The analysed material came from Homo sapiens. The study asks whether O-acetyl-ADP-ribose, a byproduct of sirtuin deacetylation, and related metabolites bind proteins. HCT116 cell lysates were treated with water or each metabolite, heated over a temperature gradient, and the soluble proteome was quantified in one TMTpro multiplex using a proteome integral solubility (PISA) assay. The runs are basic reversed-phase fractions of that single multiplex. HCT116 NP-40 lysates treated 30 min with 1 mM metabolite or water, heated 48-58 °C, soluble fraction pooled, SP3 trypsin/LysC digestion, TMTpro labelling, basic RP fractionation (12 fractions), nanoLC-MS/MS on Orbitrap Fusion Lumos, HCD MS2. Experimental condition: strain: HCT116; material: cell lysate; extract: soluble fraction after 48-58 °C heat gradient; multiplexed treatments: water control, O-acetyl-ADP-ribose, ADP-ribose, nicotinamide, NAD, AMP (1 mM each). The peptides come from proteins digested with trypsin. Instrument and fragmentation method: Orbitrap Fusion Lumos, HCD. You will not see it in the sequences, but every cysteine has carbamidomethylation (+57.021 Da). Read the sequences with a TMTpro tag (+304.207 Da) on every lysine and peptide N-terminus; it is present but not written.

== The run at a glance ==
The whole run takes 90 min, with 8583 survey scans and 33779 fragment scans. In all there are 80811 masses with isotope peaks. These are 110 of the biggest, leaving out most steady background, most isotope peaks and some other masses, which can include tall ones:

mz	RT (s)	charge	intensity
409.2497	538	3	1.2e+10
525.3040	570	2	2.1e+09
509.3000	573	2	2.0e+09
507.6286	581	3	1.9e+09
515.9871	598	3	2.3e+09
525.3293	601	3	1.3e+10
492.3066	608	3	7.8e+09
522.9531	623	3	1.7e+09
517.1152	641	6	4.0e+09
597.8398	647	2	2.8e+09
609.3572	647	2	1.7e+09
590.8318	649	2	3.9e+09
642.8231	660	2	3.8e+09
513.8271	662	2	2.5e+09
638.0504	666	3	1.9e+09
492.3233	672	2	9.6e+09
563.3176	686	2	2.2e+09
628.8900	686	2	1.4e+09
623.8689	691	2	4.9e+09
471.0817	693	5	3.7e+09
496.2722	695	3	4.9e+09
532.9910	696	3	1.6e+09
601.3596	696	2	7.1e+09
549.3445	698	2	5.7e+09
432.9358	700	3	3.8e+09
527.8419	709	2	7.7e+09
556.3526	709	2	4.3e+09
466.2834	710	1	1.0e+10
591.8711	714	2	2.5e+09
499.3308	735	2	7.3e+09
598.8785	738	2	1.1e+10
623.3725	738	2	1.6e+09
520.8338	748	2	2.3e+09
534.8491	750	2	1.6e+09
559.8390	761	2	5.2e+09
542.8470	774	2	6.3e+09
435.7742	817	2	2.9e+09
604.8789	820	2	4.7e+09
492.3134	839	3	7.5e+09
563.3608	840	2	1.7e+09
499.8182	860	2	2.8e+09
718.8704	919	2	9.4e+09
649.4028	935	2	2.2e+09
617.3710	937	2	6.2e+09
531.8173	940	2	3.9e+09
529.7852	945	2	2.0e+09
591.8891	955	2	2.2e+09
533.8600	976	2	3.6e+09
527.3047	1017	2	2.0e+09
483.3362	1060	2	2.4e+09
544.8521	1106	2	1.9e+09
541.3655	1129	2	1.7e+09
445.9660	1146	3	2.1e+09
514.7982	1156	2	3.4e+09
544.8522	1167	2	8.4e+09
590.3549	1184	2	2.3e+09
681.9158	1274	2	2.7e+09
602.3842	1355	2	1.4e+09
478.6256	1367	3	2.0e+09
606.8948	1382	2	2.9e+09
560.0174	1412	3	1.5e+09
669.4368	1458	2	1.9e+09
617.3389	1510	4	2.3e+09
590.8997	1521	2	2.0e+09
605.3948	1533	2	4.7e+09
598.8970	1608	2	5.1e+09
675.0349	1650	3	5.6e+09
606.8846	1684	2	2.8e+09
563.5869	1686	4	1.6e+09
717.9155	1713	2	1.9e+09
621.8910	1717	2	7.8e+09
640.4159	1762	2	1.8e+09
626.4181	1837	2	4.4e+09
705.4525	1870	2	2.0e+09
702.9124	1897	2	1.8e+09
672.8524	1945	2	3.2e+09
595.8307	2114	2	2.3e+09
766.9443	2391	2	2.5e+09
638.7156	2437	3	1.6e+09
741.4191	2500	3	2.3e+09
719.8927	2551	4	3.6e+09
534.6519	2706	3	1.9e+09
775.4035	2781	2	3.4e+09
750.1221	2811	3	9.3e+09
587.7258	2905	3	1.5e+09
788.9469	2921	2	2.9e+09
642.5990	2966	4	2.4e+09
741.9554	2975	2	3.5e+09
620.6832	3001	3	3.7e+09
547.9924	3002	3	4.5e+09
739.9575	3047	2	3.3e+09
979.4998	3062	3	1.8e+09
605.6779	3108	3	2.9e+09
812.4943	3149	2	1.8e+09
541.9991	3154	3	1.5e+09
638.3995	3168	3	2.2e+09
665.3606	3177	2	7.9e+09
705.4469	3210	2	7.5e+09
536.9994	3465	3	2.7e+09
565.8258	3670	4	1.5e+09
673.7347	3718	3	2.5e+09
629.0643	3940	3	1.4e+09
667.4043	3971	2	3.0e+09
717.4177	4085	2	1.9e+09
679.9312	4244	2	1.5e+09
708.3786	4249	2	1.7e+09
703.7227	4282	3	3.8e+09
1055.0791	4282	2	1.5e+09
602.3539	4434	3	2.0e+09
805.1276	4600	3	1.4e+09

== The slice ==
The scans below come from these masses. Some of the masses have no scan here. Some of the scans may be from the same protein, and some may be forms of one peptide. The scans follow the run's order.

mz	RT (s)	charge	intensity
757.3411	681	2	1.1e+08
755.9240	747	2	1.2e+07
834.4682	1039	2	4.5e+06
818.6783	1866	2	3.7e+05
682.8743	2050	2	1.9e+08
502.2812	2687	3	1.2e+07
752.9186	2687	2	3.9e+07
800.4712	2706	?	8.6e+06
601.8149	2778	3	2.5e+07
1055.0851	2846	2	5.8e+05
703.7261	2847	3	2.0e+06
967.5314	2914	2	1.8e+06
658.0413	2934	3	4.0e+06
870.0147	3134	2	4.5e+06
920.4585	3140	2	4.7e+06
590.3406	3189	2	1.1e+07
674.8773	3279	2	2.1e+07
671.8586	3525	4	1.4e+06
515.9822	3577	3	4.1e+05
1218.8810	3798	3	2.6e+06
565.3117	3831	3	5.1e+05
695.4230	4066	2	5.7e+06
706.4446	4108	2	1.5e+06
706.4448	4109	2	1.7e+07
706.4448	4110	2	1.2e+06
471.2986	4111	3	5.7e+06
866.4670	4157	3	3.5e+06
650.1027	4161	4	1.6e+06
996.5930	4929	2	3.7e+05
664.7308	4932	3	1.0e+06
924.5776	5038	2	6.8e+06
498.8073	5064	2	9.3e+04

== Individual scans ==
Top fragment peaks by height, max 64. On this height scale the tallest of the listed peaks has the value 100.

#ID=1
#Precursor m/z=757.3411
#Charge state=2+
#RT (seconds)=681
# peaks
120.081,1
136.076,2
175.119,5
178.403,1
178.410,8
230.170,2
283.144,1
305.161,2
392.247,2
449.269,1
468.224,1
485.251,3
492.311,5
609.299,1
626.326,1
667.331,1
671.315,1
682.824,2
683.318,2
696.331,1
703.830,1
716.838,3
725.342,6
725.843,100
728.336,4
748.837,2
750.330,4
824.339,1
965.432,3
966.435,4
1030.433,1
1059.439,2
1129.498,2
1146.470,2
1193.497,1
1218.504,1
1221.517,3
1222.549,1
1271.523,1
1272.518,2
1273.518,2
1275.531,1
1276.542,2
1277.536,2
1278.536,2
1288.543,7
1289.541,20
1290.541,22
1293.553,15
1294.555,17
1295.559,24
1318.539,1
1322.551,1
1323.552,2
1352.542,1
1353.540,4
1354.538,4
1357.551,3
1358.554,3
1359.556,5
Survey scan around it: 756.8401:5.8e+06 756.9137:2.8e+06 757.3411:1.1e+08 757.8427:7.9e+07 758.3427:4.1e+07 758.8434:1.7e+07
Rank 1: SGCSM(ox)GEYFR [probable]
Protein: ATP synthase F(1) complex subunit alpha, mitochondrial (ATP5F1A, P25705)
Labelled peaks: y1 (175.119), y3 (485.251), y5 (671.315), b1 (392.247), b2 (449.269), b3 (609.299), b4 (696.331), y2-NH3 (305.161), y3-NH3 (468.224), b7-CH4SO (965.432), parent-CH4SO++ (725.342), immonium F (120.081), immonium Y (136.076)

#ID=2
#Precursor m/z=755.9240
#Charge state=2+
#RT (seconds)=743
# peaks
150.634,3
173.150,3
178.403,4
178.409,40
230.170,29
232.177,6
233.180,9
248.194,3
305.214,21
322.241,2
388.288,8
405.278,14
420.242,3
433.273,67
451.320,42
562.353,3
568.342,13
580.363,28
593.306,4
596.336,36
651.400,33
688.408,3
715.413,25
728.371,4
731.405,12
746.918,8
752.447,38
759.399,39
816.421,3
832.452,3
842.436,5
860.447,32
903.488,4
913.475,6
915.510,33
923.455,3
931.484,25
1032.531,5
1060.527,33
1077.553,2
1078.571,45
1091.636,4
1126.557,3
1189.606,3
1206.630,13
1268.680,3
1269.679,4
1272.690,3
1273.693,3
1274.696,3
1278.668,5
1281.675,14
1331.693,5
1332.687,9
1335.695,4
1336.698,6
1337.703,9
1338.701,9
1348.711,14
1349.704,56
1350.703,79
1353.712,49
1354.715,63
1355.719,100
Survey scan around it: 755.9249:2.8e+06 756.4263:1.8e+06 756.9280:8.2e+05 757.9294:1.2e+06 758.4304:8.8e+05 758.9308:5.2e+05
Rank 1: QYYTAEK [secure]
Protein: SWI/SNF-related matrix-associated actin-dependent regulator of chromatin subfamily A containing DEAD/H box 1 (SMARCAD1, Q9H4L7)
Labelled peaks: y1 (451.320), y2 (580.363), y3 (651.400), y4 (752.447), y5 (915.510), y6 (1078.571), b1 (433.273), b2 (596.336), b3 (759.399), b4 (860.447), b5 (931.484), b6 (1060.527), y2-H2O (562.353), b4-H2O (842.436), b5-H2O (913.475), a1 (405.278), a2 (568.342), a3 (731.405), a4 (832.452), a5 (903.488), a6 (1032.531), parent-H2O++ (746.918), whole tag (305.214)

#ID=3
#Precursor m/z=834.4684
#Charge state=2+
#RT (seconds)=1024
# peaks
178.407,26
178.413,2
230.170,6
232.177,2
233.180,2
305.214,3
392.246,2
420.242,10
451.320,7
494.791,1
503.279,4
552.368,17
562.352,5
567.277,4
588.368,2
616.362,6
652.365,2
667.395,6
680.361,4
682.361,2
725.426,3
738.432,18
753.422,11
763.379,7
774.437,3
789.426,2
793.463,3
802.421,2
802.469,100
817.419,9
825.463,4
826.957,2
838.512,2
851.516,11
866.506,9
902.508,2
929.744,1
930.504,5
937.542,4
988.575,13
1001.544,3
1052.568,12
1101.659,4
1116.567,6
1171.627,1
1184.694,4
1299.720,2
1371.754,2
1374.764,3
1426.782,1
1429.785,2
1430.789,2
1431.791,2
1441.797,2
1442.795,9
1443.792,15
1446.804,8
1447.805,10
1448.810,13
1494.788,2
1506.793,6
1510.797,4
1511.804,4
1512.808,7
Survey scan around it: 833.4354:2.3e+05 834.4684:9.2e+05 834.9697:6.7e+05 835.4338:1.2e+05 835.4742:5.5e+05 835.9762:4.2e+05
Rank 1: DM(ox)IHIADTK [secure]
Protein: Eukaryotic translation initiation factor 3 subunit L (EIF3L, Q9Y262)
Labelled peaks: y1 (451.320), y2 (552.368), y3 (667.395), y4 (738.432), y5 (851.516), y6 (988.575), y6++ (494.791), y7 (1101.659), b1 (420.242), b2 (567.277), b3 (680.361), b4 (817.419), b5 (930.504), b6 (1001.544), b7 (1116.567), y8-CH4SO (1184.694), b2-CH4SO (503.279), b3-CH4SO (616.362), b4-CH4SO (753.422), b5-CH4SO (866.506), b6-CH4SO (937.542), b7-CH4SO (1052.568), a1 (392.246), a3 (652.365), a4 (789.426), a5 (902.508), parent-CH4SO++ (802.469), parent-H2O++ (825.463), whole tag (305.214)

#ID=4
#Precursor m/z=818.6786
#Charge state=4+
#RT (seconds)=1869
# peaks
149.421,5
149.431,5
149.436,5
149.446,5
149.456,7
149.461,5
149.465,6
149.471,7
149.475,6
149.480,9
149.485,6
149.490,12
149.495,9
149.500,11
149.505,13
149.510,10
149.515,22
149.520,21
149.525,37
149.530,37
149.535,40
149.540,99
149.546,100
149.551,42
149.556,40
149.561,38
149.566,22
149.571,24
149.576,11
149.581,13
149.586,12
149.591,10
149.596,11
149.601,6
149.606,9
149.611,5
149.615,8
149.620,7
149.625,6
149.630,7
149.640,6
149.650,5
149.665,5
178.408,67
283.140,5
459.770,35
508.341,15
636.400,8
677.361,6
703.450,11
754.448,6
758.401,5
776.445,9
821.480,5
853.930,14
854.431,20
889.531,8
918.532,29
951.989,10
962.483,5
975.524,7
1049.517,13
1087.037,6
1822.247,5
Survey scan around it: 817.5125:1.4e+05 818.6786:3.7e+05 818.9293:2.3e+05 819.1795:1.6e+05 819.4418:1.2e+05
Rank 1: no reliable match

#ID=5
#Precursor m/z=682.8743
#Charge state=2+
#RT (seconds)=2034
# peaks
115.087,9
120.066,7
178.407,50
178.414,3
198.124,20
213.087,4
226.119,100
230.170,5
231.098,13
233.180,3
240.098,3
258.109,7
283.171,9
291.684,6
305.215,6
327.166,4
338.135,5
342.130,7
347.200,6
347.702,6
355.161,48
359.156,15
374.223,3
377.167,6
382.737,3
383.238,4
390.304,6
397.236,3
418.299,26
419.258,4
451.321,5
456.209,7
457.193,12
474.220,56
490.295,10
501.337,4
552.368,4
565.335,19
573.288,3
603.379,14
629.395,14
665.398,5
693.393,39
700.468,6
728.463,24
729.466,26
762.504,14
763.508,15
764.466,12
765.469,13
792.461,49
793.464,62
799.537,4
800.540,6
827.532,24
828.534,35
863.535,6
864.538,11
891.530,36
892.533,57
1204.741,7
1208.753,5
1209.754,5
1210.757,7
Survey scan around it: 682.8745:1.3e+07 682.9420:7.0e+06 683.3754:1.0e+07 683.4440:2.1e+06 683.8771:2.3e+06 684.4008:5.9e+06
Rank 1: LM(ox)QVVPQET [secure]
Protein: Large neutral amino acids transporter small subunit 1 (SLC7A5, Q01650)
Labelled peaks: y1 (120.066), y3 (377.167), y4 (474.220), y5 (573.288), b1 (418.299), b2 (565.335), b3 (693.393), b4 (792.461), b5 (891.530), y2-H2O (231.098), y3-H2O (359.156), y4-H2O (456.209), y4-NH3 (457.193), b2-CH4SO (501.337), b3-CH4SO (629.395), b4-CH4SO (728.463), b5-CH4SO (827.532), a1 (390.304), a3 (665.398), a4 (764.466), a5 (863.535), int(PQE) (355.161), whole tag (305.215)

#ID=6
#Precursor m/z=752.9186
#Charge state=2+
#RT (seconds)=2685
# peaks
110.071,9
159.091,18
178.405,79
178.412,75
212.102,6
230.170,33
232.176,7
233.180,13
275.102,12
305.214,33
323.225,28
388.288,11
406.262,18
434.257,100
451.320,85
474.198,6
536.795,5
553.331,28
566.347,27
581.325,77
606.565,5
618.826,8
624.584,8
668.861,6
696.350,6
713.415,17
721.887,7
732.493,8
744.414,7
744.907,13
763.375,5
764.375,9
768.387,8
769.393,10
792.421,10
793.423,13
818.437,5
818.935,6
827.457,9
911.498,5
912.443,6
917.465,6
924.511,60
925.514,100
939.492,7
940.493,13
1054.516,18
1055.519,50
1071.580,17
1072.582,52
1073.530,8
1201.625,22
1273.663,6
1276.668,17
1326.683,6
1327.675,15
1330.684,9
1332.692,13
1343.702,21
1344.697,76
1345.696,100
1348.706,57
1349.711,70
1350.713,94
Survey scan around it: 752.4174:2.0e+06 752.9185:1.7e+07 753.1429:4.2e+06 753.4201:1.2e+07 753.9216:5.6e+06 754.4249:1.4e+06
Rank 1: EFPNFDK [secure]
Protein: SWI/SNF-related matrix-associated actin-dependent regulator of chromatin subfamily A containing DEAD/H box 1 (SMARCAD1, Q9H4L7)
Labelled peaks: y1 (451.320), y2 (566.347), y3 (713.415), y4 (827.457), y5 (924.511), y6 (1071.580), b1 (434.257), b2 (581.325), b4 (792.421), b5 (939.492), b6 (1054.516), a1 (406.262), a2 (553.331), a5 (911.498), int(PNFD) (474.198), whole tag (305.214)

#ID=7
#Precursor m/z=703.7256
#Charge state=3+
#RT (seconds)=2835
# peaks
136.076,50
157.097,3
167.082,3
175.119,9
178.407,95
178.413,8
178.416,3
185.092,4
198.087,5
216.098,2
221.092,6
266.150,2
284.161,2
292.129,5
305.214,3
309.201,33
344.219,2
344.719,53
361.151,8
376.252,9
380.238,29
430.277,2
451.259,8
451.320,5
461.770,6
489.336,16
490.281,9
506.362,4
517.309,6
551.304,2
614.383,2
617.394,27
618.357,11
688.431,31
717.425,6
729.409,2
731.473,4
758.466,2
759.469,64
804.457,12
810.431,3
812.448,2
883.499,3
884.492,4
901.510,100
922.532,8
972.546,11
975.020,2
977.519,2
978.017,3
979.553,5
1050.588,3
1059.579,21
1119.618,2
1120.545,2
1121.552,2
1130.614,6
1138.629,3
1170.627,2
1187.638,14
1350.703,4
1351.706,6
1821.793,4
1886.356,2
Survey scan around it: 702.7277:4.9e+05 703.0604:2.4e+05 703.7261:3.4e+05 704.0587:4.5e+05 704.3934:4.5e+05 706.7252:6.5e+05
Rank 1: ALQAAYGASAPSVTSAALR [secure]
Protein: Aflatoxin B1 aldehyde reductase member 2 (AKR7A2, O43488)
Labelled peaks: y1 (175.119), y4 (430.277), y5 (517.309), y6 (618.357), y7 (717.425), y8 (804.457), y9 (901.510), y9++ (451.259), y10 (972.546), y11 (1059.579), y12 (1130.614), y13 (1187.638), y14 (1350.703), b1 (376.252), b2 (489.336), b3 (617.394), b4 (688.431), b5 (759.469), b6 (922.532), b7 (979.553), b8 (1050.588), y9-H2O (883.499), y9-NH3 (884.492), b9-H2O (1119.618), a5 (731.473), int(PS-CO) (157.097), int(PS-H2O) (167.082), int(PS) (185.092), int(GAS-H2O) (198.087), int(GAS) (216.098), int(YG) (221.092), int(PSV-H2O) (266.150), int(PSV) (284.161), int(AYG) (292.129), immonium Y (136.076), whole tag (305.214), y14 13C (1351.706)

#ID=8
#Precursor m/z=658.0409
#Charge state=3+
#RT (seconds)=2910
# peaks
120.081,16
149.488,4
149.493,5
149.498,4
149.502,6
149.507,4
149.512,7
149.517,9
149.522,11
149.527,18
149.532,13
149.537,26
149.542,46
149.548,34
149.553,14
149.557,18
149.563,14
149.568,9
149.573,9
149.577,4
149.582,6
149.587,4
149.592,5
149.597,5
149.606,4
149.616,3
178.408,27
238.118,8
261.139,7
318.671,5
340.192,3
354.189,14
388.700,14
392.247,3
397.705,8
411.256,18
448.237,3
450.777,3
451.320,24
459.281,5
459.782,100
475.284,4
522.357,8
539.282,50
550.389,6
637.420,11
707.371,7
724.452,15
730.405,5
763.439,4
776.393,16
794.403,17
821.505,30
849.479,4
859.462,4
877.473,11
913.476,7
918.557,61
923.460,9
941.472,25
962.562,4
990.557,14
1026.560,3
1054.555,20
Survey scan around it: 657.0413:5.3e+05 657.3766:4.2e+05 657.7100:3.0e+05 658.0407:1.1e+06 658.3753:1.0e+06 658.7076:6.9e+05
Rank 1: SM(ox)PASFLPPSSVK [secure]
Protein: Squalene monooxygenase (SQLE, Q14534)
Labelled peaks: y1 (451.320), y2 (550.389), y3 (637.420), y4 (724.452), y5 (821.505), y5++ (411.256), y6 (918.557), y6++ (459.782), b1 (392.247), b2 (539.282), b4 (707.371), b5 (794.403), b6 (941.472), b7 (1054.555), y6-H2O++ (450.777), b2-CH4SO (475.284), b5-CH4SO (730.405), b5-H2O (776.393), b6-CH4SO (877.473), b6-H2O (923.460), b7-CH4SO (990.557), a6 (913.476), a7 (1026.560), immonium F (120.081)

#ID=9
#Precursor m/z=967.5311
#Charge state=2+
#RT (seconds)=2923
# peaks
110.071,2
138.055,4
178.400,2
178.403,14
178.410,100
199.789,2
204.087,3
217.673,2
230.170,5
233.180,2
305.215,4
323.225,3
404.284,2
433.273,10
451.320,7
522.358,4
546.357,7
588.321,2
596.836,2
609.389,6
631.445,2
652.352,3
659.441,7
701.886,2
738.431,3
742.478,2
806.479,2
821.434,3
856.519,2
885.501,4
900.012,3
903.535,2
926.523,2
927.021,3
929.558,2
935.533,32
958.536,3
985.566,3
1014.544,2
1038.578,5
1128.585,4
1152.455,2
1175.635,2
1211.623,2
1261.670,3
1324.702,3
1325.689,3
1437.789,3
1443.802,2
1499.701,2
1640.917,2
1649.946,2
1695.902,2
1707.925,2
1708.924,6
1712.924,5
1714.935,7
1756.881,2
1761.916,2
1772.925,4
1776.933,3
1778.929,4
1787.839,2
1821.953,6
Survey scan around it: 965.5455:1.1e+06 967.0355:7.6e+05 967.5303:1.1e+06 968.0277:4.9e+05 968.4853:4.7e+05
Rank 1: QLLM(ox)NEFESAK [secure]
Protein: Peptidyl-prolyl cis-trans isomerase FKBP5 (FKBP5, Q13451)
Labelled peaks: y1 (451.320), y2 (522.358), y3 (609.389), y4 (738.431), y5 (885.501), y6 (1014.544), y7 (1128.585), b1 (433.273), b2 (546.357), b3 (659.441), b4 (806.479), y8-CH4SO (1211.623), y9-CH4SO (1324.702), y10-CH4SO (1437.789), b4-CH4SO (742.478), b5-CH4SO (856.519), b6-CH4SO (985.566), b8-CH4SO (1261.670), a3 (631.445), parent-CH4SO++ (935.533), whole tag (305.215)

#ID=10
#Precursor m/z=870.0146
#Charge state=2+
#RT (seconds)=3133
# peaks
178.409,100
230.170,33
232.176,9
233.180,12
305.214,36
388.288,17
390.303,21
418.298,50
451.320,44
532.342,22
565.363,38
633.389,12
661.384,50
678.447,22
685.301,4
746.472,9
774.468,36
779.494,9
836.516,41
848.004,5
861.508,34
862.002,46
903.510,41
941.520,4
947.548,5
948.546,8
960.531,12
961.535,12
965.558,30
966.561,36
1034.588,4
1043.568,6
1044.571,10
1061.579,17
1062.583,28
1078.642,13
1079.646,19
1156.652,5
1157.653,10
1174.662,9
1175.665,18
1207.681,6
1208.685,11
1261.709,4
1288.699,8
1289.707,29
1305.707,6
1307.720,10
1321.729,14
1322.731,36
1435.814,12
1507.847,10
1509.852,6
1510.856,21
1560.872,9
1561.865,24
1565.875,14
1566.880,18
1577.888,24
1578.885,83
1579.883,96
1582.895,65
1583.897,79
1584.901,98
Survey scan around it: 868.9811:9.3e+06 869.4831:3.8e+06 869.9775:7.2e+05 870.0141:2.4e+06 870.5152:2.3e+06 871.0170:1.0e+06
Rank 1: LNEIEGTLNK [secure]
Protein: Laminin subunit gamma-1 (LAMC1, P11047)
Labelled peaks: y1 (451.320), y2 (565.363), y3 (678.447), y4 (779.494), y5 (836.516), y6 (965.558), y7 (1078.642), y8 (1207.681), y9 (1321.729), b1 (418.298), b2 (532.342), b3 (661.384), b4 (774.468), b5 (903.510), b6 (960.531), b7 (1061.579), b8 (1174.662), b9 (1288.699), y6-H2O (947.548), b7-H2O (1043.568), b8-H2O (1156.652), a1 (390.303), a3 (633.389), a4 (746.472), whole tag (305.214), b6 13C (961.535), y6 13C (966.561)

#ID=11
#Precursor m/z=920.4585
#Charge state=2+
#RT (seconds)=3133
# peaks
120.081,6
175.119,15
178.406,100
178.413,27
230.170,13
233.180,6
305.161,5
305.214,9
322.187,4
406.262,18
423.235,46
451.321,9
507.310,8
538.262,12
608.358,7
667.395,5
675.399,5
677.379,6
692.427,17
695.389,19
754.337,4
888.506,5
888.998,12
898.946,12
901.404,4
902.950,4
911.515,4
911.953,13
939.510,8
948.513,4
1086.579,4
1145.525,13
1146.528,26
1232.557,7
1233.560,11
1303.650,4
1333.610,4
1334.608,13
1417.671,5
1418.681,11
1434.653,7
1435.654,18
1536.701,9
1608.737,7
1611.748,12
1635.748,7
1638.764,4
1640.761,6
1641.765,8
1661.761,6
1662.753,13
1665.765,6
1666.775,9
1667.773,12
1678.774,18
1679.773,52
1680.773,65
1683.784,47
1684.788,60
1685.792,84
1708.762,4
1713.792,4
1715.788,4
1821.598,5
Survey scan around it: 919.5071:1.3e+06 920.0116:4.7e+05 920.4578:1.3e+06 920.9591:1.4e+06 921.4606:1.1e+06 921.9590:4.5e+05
Rank 1: TTTSPFFSEDTFR [secure]
Protein: Zinc finger protein 827 (ZNF827, Q17R98)
Labelled peaks: y1 (175.119), y2 (322.187), y3 (423.235), y4 (538.262), y6 (754.337), y7 (901.404), y9 (1145.525), y10 (1232.557), y11 (1333.610), y12 (1434.653), b1 (406.262), b2 (507.310), b3 (608.358), b4 (695.389), b6 (939.510), b7 (1086.579), b10 (1417.671), y2-NH3 (305.161), b4-H2O (677.379), a4 (667.395), a6 (911.515), immonium F (120.081), whole tag (305.214)

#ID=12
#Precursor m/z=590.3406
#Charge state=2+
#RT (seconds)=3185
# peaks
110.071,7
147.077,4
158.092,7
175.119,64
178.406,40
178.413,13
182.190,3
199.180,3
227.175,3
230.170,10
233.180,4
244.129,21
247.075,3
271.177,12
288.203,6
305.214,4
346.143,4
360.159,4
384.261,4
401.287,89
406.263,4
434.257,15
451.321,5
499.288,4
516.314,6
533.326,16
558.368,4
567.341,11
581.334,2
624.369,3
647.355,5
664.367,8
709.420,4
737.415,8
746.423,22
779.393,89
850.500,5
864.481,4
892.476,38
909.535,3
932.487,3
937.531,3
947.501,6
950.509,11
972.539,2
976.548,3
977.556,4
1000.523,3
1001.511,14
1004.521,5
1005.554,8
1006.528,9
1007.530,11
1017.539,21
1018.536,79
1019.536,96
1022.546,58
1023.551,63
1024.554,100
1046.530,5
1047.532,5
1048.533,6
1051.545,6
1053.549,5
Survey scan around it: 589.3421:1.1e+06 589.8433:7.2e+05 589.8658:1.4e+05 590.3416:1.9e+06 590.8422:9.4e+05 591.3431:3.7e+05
Rank 1: EVMDLLR [secure]
Protein: Laminin subunit gamma-1 (LAMC1, P11047)
Labelled peaks: y1 (175.119), y2 (288.203), y3 (401.287), y4 (516.314), y5 (647.355), y6 (746.423), b1 (434.257), b2 (533.326), b3 (664.367), b4 (779.393), b5 (892.476), b6 (1005.554), y1-NH3 (158.092), y2-NH3 (271.177), y3-NH3 (384.261), y4-NH3 (499.288), a1 (406.263), a5 (864.481), parent-H2O++ (581.334), int(VMD) (346.143), int(MDL) (360.159), whole tag (305.214)

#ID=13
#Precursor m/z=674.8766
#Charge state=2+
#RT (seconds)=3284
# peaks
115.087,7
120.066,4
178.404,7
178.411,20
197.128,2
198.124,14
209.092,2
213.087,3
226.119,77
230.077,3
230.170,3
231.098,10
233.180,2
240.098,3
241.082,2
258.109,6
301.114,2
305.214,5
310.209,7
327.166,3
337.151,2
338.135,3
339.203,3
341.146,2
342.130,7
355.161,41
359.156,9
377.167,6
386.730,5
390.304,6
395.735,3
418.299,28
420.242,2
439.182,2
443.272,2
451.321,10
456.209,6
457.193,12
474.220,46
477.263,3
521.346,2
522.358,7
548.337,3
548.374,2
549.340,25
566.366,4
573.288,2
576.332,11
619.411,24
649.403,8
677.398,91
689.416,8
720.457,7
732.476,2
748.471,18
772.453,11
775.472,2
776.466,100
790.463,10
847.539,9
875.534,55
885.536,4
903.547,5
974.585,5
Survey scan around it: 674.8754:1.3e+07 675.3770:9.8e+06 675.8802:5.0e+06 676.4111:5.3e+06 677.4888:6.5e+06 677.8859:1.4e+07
Against scan 5, this peptide measures about 16.00 Da lighter. Recurring here: that scan's b1, y1, y3, y4 and y5. Shifted by that mass: that scan's b2 to 549.340, b3 to 677.398, b4 to 776.466, b5 to 875.534.
Rank 1: LMQVVPQET [secure]
Protein: Large neutral amino acids transporter small subunit 1 (SLC7A5, Q01650)
Labelled peaks: y1 (120.066), y3 (377.167), y4 (474.220), y5 (573.288), b1 (418.299), b2 (549.340), b3 (677.398), b4 (776.466), b5 (875.534), y2-H2O (231.098), y3-H2O (359.156), y4-H2O (456.209), y4-NH3 (457.193), a1 (390.304), a2 (521.346), a3 (649.403), a4 (748.471), a5 (847.539), int(VP) (197.128), int(PQ-CO) (198.124), int(PQ) (226.119), int(QE-H2O) (240.098), int(QE) (258.109), int(PQE-H2O) (337.151), int(PQE) (355.161), whole tag (305.214)

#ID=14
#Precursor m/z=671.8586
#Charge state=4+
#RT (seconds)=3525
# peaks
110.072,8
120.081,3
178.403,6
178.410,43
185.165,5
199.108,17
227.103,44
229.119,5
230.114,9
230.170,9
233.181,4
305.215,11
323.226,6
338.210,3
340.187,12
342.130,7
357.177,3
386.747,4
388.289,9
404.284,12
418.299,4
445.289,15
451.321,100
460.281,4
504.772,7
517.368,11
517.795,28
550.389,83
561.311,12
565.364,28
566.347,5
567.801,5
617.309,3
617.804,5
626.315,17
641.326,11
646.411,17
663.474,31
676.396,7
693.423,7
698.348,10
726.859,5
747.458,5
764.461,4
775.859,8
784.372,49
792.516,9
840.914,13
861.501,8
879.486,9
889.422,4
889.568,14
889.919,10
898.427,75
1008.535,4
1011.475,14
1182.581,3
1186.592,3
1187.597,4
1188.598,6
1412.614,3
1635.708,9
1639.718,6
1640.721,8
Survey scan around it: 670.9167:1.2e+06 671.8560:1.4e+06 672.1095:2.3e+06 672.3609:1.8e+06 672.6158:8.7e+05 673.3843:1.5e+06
Rank 1: VLETNM(ox)NEIVTQIDAQNK [probable]
Protein: AP-3 complex subunit sigma-1 (AP3S1, Q92572)
Labelled peaks: y1 (451.321), y2 (565.364), y3 (693.423), y4 (764.461), y5 (879.486), b1 (404.284), b2 (517.368), b3 (646.411), b4 (747.458), b5 (861.501), b6 (1008.535), y3-NH3 (676.396), int(NEI) (357.177), whole tag (305.215)

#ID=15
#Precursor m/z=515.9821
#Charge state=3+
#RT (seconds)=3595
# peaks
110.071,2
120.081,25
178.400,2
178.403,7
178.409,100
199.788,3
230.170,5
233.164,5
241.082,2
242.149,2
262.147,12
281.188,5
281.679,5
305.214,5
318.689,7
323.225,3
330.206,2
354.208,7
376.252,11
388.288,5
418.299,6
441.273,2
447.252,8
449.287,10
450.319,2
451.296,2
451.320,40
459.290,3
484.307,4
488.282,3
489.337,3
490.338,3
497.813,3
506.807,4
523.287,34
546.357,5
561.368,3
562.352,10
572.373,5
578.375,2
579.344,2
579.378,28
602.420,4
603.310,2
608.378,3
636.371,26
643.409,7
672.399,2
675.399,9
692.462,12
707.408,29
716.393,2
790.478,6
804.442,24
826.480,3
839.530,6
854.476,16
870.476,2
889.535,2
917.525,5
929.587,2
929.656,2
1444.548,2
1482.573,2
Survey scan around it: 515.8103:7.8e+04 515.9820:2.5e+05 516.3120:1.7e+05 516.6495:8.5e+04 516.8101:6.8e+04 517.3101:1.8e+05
Rank 1: AM(ox)LAFLQK [secure]
Protein: Platelet-activating factor acetylhydrolase 2, cytoplasmic (PAFAH2, Q99487)
Labelled peaks: y1 (451.320), y2 (579.378), y3 (692.462), y4 (839.530), b1 (376.252), b2 (523.287), b3 (636.371), b4 (707.408), b5 (854.476), y2-H2O (561.368), y2-NH3 (562.352), y2-NH3++ (281.679), b2-CH4SO (459.290), b3-CH4SO (572.373), b4-CH4SO (643.409), b5-CH4SO (790.478), a3 (608.378), a5 (826.480), int(LQ) (242.149), immonium F (120.081), whole tag (305.214)

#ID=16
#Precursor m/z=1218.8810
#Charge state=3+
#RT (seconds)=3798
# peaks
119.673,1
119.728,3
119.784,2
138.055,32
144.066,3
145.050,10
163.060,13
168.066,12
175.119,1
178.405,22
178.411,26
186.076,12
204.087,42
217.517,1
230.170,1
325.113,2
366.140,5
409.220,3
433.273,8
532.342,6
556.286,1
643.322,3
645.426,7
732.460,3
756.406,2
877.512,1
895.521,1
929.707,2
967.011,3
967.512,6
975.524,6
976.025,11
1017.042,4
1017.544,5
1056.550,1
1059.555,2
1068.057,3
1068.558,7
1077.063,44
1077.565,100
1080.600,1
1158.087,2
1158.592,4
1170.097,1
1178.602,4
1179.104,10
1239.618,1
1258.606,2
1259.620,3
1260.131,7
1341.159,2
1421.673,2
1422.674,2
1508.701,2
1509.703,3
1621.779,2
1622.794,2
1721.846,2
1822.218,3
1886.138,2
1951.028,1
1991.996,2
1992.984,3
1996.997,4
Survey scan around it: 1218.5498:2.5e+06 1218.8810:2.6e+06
Rank 1: QVLSYGQN(HexNAc2Hex8)LSFSFR with an M+2 precursor [probable]
Protein: Laminin subunit gamma-1 (LAMC1, P11047)
Labelled peaks: y1 (175.119), y3 (409.220), y4 (556.286), y5 (643.322), y6 (756.406), b1 (433.273), b2 (532.342), b3 (645.426), b4 (732.460), b5 (895.521), b7 (1080.600), b5-H2O (877.512), oxonium HexNAc fragment (138.055), oxonium HexNAc fragment (144.066), oxonium HexNAc-2H2O (168.066), oxonium HexNAc-H2O (186.076), oxonium HexNAc (204.087), oxonium HexHexNAc (366.140), Y0++ (975.524), Y1++ (1077.063), Y2++ (1178.602), Y3++ (1259.620), Y5++ (1421.673), Y0++ 13C (976.025), Y1++ 13C (1077.565), Y2++ 13C (1179.104), Y3++ 13C (1260.131)

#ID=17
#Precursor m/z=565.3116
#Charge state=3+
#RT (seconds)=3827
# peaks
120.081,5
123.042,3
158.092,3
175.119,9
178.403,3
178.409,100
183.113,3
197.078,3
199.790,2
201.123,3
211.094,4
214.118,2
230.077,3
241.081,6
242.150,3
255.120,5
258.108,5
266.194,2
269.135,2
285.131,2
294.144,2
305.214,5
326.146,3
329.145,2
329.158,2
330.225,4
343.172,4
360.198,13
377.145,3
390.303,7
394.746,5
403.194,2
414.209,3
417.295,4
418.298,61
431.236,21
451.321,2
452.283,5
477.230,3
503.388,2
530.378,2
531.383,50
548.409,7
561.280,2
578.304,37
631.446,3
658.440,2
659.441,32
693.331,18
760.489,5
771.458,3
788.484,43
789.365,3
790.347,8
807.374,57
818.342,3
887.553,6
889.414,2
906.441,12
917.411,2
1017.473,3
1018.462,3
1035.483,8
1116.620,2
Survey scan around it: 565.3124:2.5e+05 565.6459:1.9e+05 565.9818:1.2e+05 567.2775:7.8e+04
Rank 1: ILQEVNDFAGQR [secure]
Protein: Cdc42-interacting protein 4 (TRIP10, Q15642)
Labelled peaks: y1 (175.119), y3 (360.198), y4 (431.236), y5 (578.304), y6 (693.331), y7 (807.374), y8 (906.441), y9 (1035.483), b1 (418.298), b2 (531.383), b3 (659.441), b4 (788.484), b5 (887.553), b7 (1116.620), y1-NH3 (158.092), y3-NH3 (343.172), y4-NH3 (414.209), y5-NH3 (561.280), y7-H2O (789.365), y7-NH3 (790.347), y8-NH3 (889.414), y9-H2O (1017.473), y9-NH3 (1018.462), b4-NH3 (771.458), a1 (390.303), a2 (503.388), a3 (631.446), a4 (760.489), int(VN) (214.118), int(ND) (230.077), int(LQ) (242.150), int(QE) (258.108), int(VND) (329.145), int(NDF) (377.145), immonium F (120.081), whole tag (305.214)

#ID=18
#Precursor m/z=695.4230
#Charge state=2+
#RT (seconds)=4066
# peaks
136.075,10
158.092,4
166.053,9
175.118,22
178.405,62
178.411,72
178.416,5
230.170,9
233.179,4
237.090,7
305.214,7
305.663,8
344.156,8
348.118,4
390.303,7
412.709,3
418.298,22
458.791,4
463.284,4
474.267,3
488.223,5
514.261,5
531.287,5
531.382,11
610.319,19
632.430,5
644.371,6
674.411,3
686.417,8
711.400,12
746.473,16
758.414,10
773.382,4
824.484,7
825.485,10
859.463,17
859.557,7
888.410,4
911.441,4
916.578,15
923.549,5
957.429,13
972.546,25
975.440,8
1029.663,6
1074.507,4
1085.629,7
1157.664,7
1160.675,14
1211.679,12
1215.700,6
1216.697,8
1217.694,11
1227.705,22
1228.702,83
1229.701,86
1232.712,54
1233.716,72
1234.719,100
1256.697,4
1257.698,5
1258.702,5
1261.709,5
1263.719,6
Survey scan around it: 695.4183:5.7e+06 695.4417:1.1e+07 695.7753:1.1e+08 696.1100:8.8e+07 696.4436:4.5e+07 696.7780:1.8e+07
Rank 1: LLTNLGLGER [secure]
Protein: Zinc transporter ZIP10 (SLC39A10, Q9ULF5)
Labelled peaks: y1 (175.118), y4 (474.267), y5 (531.287), y6 (644.371), y7 (758.414), y8 (859.463), y9 (972.546), b1 (418.298), b2 (531.382), b3 (632.430), b4 (746.473), b5 (859.557), b6 (916.578), b7 (1029.663), y1-NH3 (158.092), y3-NH3 (344.156), y5-NH3 (514.261), a1 (390.303), parent-H2O++ (686.417), whole tag (305.214)

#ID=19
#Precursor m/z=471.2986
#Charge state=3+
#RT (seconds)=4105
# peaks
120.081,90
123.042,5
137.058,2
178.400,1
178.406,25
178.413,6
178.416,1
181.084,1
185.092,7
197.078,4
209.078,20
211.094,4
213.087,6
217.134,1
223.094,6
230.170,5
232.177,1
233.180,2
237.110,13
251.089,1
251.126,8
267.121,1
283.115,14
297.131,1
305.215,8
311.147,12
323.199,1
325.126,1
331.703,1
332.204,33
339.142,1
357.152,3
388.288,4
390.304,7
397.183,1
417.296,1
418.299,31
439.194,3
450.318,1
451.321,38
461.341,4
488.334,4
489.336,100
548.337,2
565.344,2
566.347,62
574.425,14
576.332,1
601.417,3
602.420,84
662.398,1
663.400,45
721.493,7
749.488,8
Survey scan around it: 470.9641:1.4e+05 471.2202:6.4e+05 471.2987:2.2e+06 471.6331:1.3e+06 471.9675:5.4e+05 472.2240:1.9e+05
Rank 1: LALFPDK [secure]
Protein: Neuroblastoma suppressor of tumorigenicity 1 (NBL1, P41271)
Labelled peaks: y1 (451.321), y2 (566.347), y3 (663.400), y3++ (332.204), b1 (418.299), b2 (489.336), b3 (602.420), b4 (749.488), y2-H2O (548.337), y3-H2O++ (323.199), a1 (390.304), a2 (461.341), a3 (574.425), a4 (721.493), int(PD-CO) (185.092), int(PD) (213.087), immonium F (120.081), whole tag (305.215)

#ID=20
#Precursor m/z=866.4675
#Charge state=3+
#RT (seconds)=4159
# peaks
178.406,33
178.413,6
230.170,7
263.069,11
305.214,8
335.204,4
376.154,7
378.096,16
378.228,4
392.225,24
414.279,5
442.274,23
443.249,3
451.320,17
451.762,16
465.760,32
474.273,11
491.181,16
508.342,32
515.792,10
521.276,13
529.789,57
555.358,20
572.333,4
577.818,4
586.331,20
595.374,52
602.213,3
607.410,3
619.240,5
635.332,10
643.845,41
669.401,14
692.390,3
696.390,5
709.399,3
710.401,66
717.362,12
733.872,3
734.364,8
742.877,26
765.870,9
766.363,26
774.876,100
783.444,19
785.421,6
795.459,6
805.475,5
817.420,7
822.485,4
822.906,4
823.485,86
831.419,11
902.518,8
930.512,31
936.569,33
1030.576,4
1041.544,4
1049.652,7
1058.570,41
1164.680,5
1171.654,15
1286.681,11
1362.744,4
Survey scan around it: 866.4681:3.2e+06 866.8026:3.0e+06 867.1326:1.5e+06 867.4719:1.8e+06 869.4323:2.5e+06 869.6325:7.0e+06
Rank 1: HINNFQLDM(ox)DLILDSGK [secure]
Protein: SWI/SNF-related matrix-associated actin-dependent regulator of chromatin subfamily A containing DEAD/H box 1 (SMARCAD1, Q9H4L7)
Labelled peaks: y1 (451.320), y2 (508.342), y3 (595.374), y4 (710.401), y5 (823.485), y6 (936.569), y7 (1049.652), y8 (1164.680), b1 (442.274), b2 (555.358), b3 (669.401), b3++ (335.204), b4 (783.444), b4++ (392.225), b5 (930.512), b5++ (465.760), b6 (1058.570), b6++ (529.789), b7 (1171.654), b7++ (586.331), b8 (1286.681), b8++ (643.845), b9++ (717.362), b10++ (774.876), b11++ (831.419), y4-H2O (692.390), y5-H2O (805.475), y10-CH4SO (1362.744), b6-NH3 (1041.544), b6-NH3++ (521.276), b7-NH3++ (577.818), b8-NH3++ (635.332), b10-H2O++ (765.870), b10-NH3++ (766.363), b11-NH3++ (822.906), a1 (414.279), a5 (902.518), a6 (1030.576), int(DM(ox)) (263.069), int(LDM(ox)) (376.154), int(DM(ox)D) (378.096), int(LDM(ox)D) (491.181), whole tag (305.214)

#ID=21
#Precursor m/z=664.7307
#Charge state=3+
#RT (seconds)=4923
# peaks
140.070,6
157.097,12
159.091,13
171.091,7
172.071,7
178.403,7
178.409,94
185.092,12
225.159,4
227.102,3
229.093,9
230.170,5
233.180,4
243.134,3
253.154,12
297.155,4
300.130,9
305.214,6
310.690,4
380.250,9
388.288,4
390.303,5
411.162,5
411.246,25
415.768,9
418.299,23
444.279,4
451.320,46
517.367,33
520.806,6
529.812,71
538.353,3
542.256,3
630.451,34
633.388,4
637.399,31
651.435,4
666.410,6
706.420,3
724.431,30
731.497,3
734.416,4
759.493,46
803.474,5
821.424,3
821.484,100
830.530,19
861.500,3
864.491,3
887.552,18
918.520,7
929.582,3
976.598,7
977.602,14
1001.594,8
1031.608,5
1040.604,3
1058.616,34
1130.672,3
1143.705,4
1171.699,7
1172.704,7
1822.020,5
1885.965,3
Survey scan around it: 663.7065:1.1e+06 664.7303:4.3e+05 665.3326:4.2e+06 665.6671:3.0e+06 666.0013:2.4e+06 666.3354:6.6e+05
Rank 1: IVLEAGNGLPSWK [secure]
Protein: Zinc finger protein 827 (ZNF827, Q17R98)
Labelled peaks: y1 (451.320), y2 (637.399), y3 (724.431), y4 (821.484), y4++ (411.246), b1 (418.299), b2 (517.367), b3 (630.451), b4 (759.493), b5 (830.530), b6 (887.552), b7 (1001.594), b8 (1058.616), b9 (1171.699), y2-NH3++ (310.690), y3-H2O (706.420), y4-H2O (803.474), b8-H2O (1040.604), a1 (390.303), a4 (731.497), a9 (1143.705), int(PS-CO) (157.097), int(GN) (172.071), int(PS) (185.092), int(GNG) (229.093), int(LE) (243.134), int(AGNG) (300.130), immonium W (159.091), whole tag (305.214), b9 13C (1172.704)

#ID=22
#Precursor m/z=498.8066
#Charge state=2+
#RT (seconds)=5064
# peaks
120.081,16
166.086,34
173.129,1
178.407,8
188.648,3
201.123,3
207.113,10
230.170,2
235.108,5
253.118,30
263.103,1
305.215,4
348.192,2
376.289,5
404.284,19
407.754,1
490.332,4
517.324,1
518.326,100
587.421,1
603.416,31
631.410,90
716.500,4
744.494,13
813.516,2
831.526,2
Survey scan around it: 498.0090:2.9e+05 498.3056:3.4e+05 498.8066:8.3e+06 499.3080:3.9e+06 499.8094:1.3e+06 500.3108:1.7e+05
Rank 1: AIAALSF [probable]
Protein: TraB domain-containing protein (TRABD, Q9H4I3)
Labelled peaks: y1 (166.086), y2 (253.118), b4 (631.410), b5 (744.494), b6 (831.526), y2-H2O (235.108), y3-H2O (348.192), b6-H2O (813.516), a4 (603.416), a5 (716.500), int(LS-CO) (173.129), int(LS) (201.123), immonium F (120.081), whole tag (305.215)

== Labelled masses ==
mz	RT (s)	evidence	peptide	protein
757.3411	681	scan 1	SGCSM(ox)GEYFR	ATP5F1A
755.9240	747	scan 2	QYYTAEK	SMARCAD1
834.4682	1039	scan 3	DM(ox)IHIADTK	EIF3L
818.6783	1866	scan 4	unknown	-
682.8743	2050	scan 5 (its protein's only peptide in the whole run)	LM(ox)QVVPQET	SLC7A5 (rests on one peptide)
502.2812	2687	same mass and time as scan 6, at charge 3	EFPNFDK	SMARCAD1
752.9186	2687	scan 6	EFPNFDK	SMARCAD1
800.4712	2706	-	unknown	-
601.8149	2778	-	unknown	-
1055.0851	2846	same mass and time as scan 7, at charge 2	ALQAAYGASAPSVTSAALR	AKR7A2
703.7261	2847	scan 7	ALQAAYGASAPSVTSAALR	AKR7A2
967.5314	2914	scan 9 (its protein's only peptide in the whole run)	QLLM(ox)NEFESAK	FKBP5 (rests on one peptide)
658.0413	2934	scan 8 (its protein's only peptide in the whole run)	SM(ox)PASFLPPSSVK	SQLE (rests on one peptide)
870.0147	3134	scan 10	LNEIEGTLNK	LAMC1
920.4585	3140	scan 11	TTTSPFFSEDTFR	ZNF827
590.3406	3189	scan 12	EVMDLLR	LAMC1
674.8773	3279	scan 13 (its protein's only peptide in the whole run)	LMQVVPQET	SLC7A5 (rests on one peptide)
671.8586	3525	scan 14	VLETNM(ox)NEIVTQIDAQNK	AP3S1
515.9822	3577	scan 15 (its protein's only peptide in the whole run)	AM(ox)LAFLQK	PAFAH2 (rests on one peptide)
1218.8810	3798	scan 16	QVLSYGQN(HexNAc2Hex8)LSFSFR with an M+2 precursor	LAMC1
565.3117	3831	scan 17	ILQEVNDFAGQR	TRIP10
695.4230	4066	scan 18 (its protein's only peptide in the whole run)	LLTNLGLGER	SLC39A10 (rests on one peptide)
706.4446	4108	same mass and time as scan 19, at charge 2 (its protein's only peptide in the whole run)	LALFPDK	NBL1 (rests on one peptide)
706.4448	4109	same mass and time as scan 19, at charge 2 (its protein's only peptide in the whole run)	LALFPDK	NBL1 (rests on one peptide)
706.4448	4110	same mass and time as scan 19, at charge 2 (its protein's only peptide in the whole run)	LALFPDK	NBL1 (rests on one peptide)
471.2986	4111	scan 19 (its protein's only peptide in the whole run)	LALFPDK	NBL1 (rests on one peptide)
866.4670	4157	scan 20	HINNFQLDM(ox)DLILDSGK	SMARCAD1
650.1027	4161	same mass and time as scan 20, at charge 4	HINNFQLDM(ox)DLILDSGK	SMARCAD1
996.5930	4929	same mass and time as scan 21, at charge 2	IVLEAGNGLPSWK	ZNF827
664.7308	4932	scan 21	IVLEAGNGLPSWK	ZNF827
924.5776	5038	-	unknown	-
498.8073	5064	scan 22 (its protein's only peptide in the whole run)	AIAALSF	TRABD (rests on one peptide)

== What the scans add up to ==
- Scans 2, 6 and 20: 3 peptides of SWI/SNF-related matrix-associated actin-dependent regulator of chromatin subfamily A containing DEAD/H box 1 (SMARCAD1, Q9H4L7). These scans cover residues 262-268, 790-796 and 839-855 of its 1026 residues.
- Scans 10, 12 and 16: 3 peptides of Laminin subunit gamma-1 (LAMC1, P11047). These scans cover residues 569-582, 1081-1087 and 1535-1544 of its 1609 residues.
- Scans 11 and 21: 2 peptides of Zinc finger protein 827 (ZNF827, Q17R98). These scans cover residues 757-769 and 799-811 of its 1081 residues.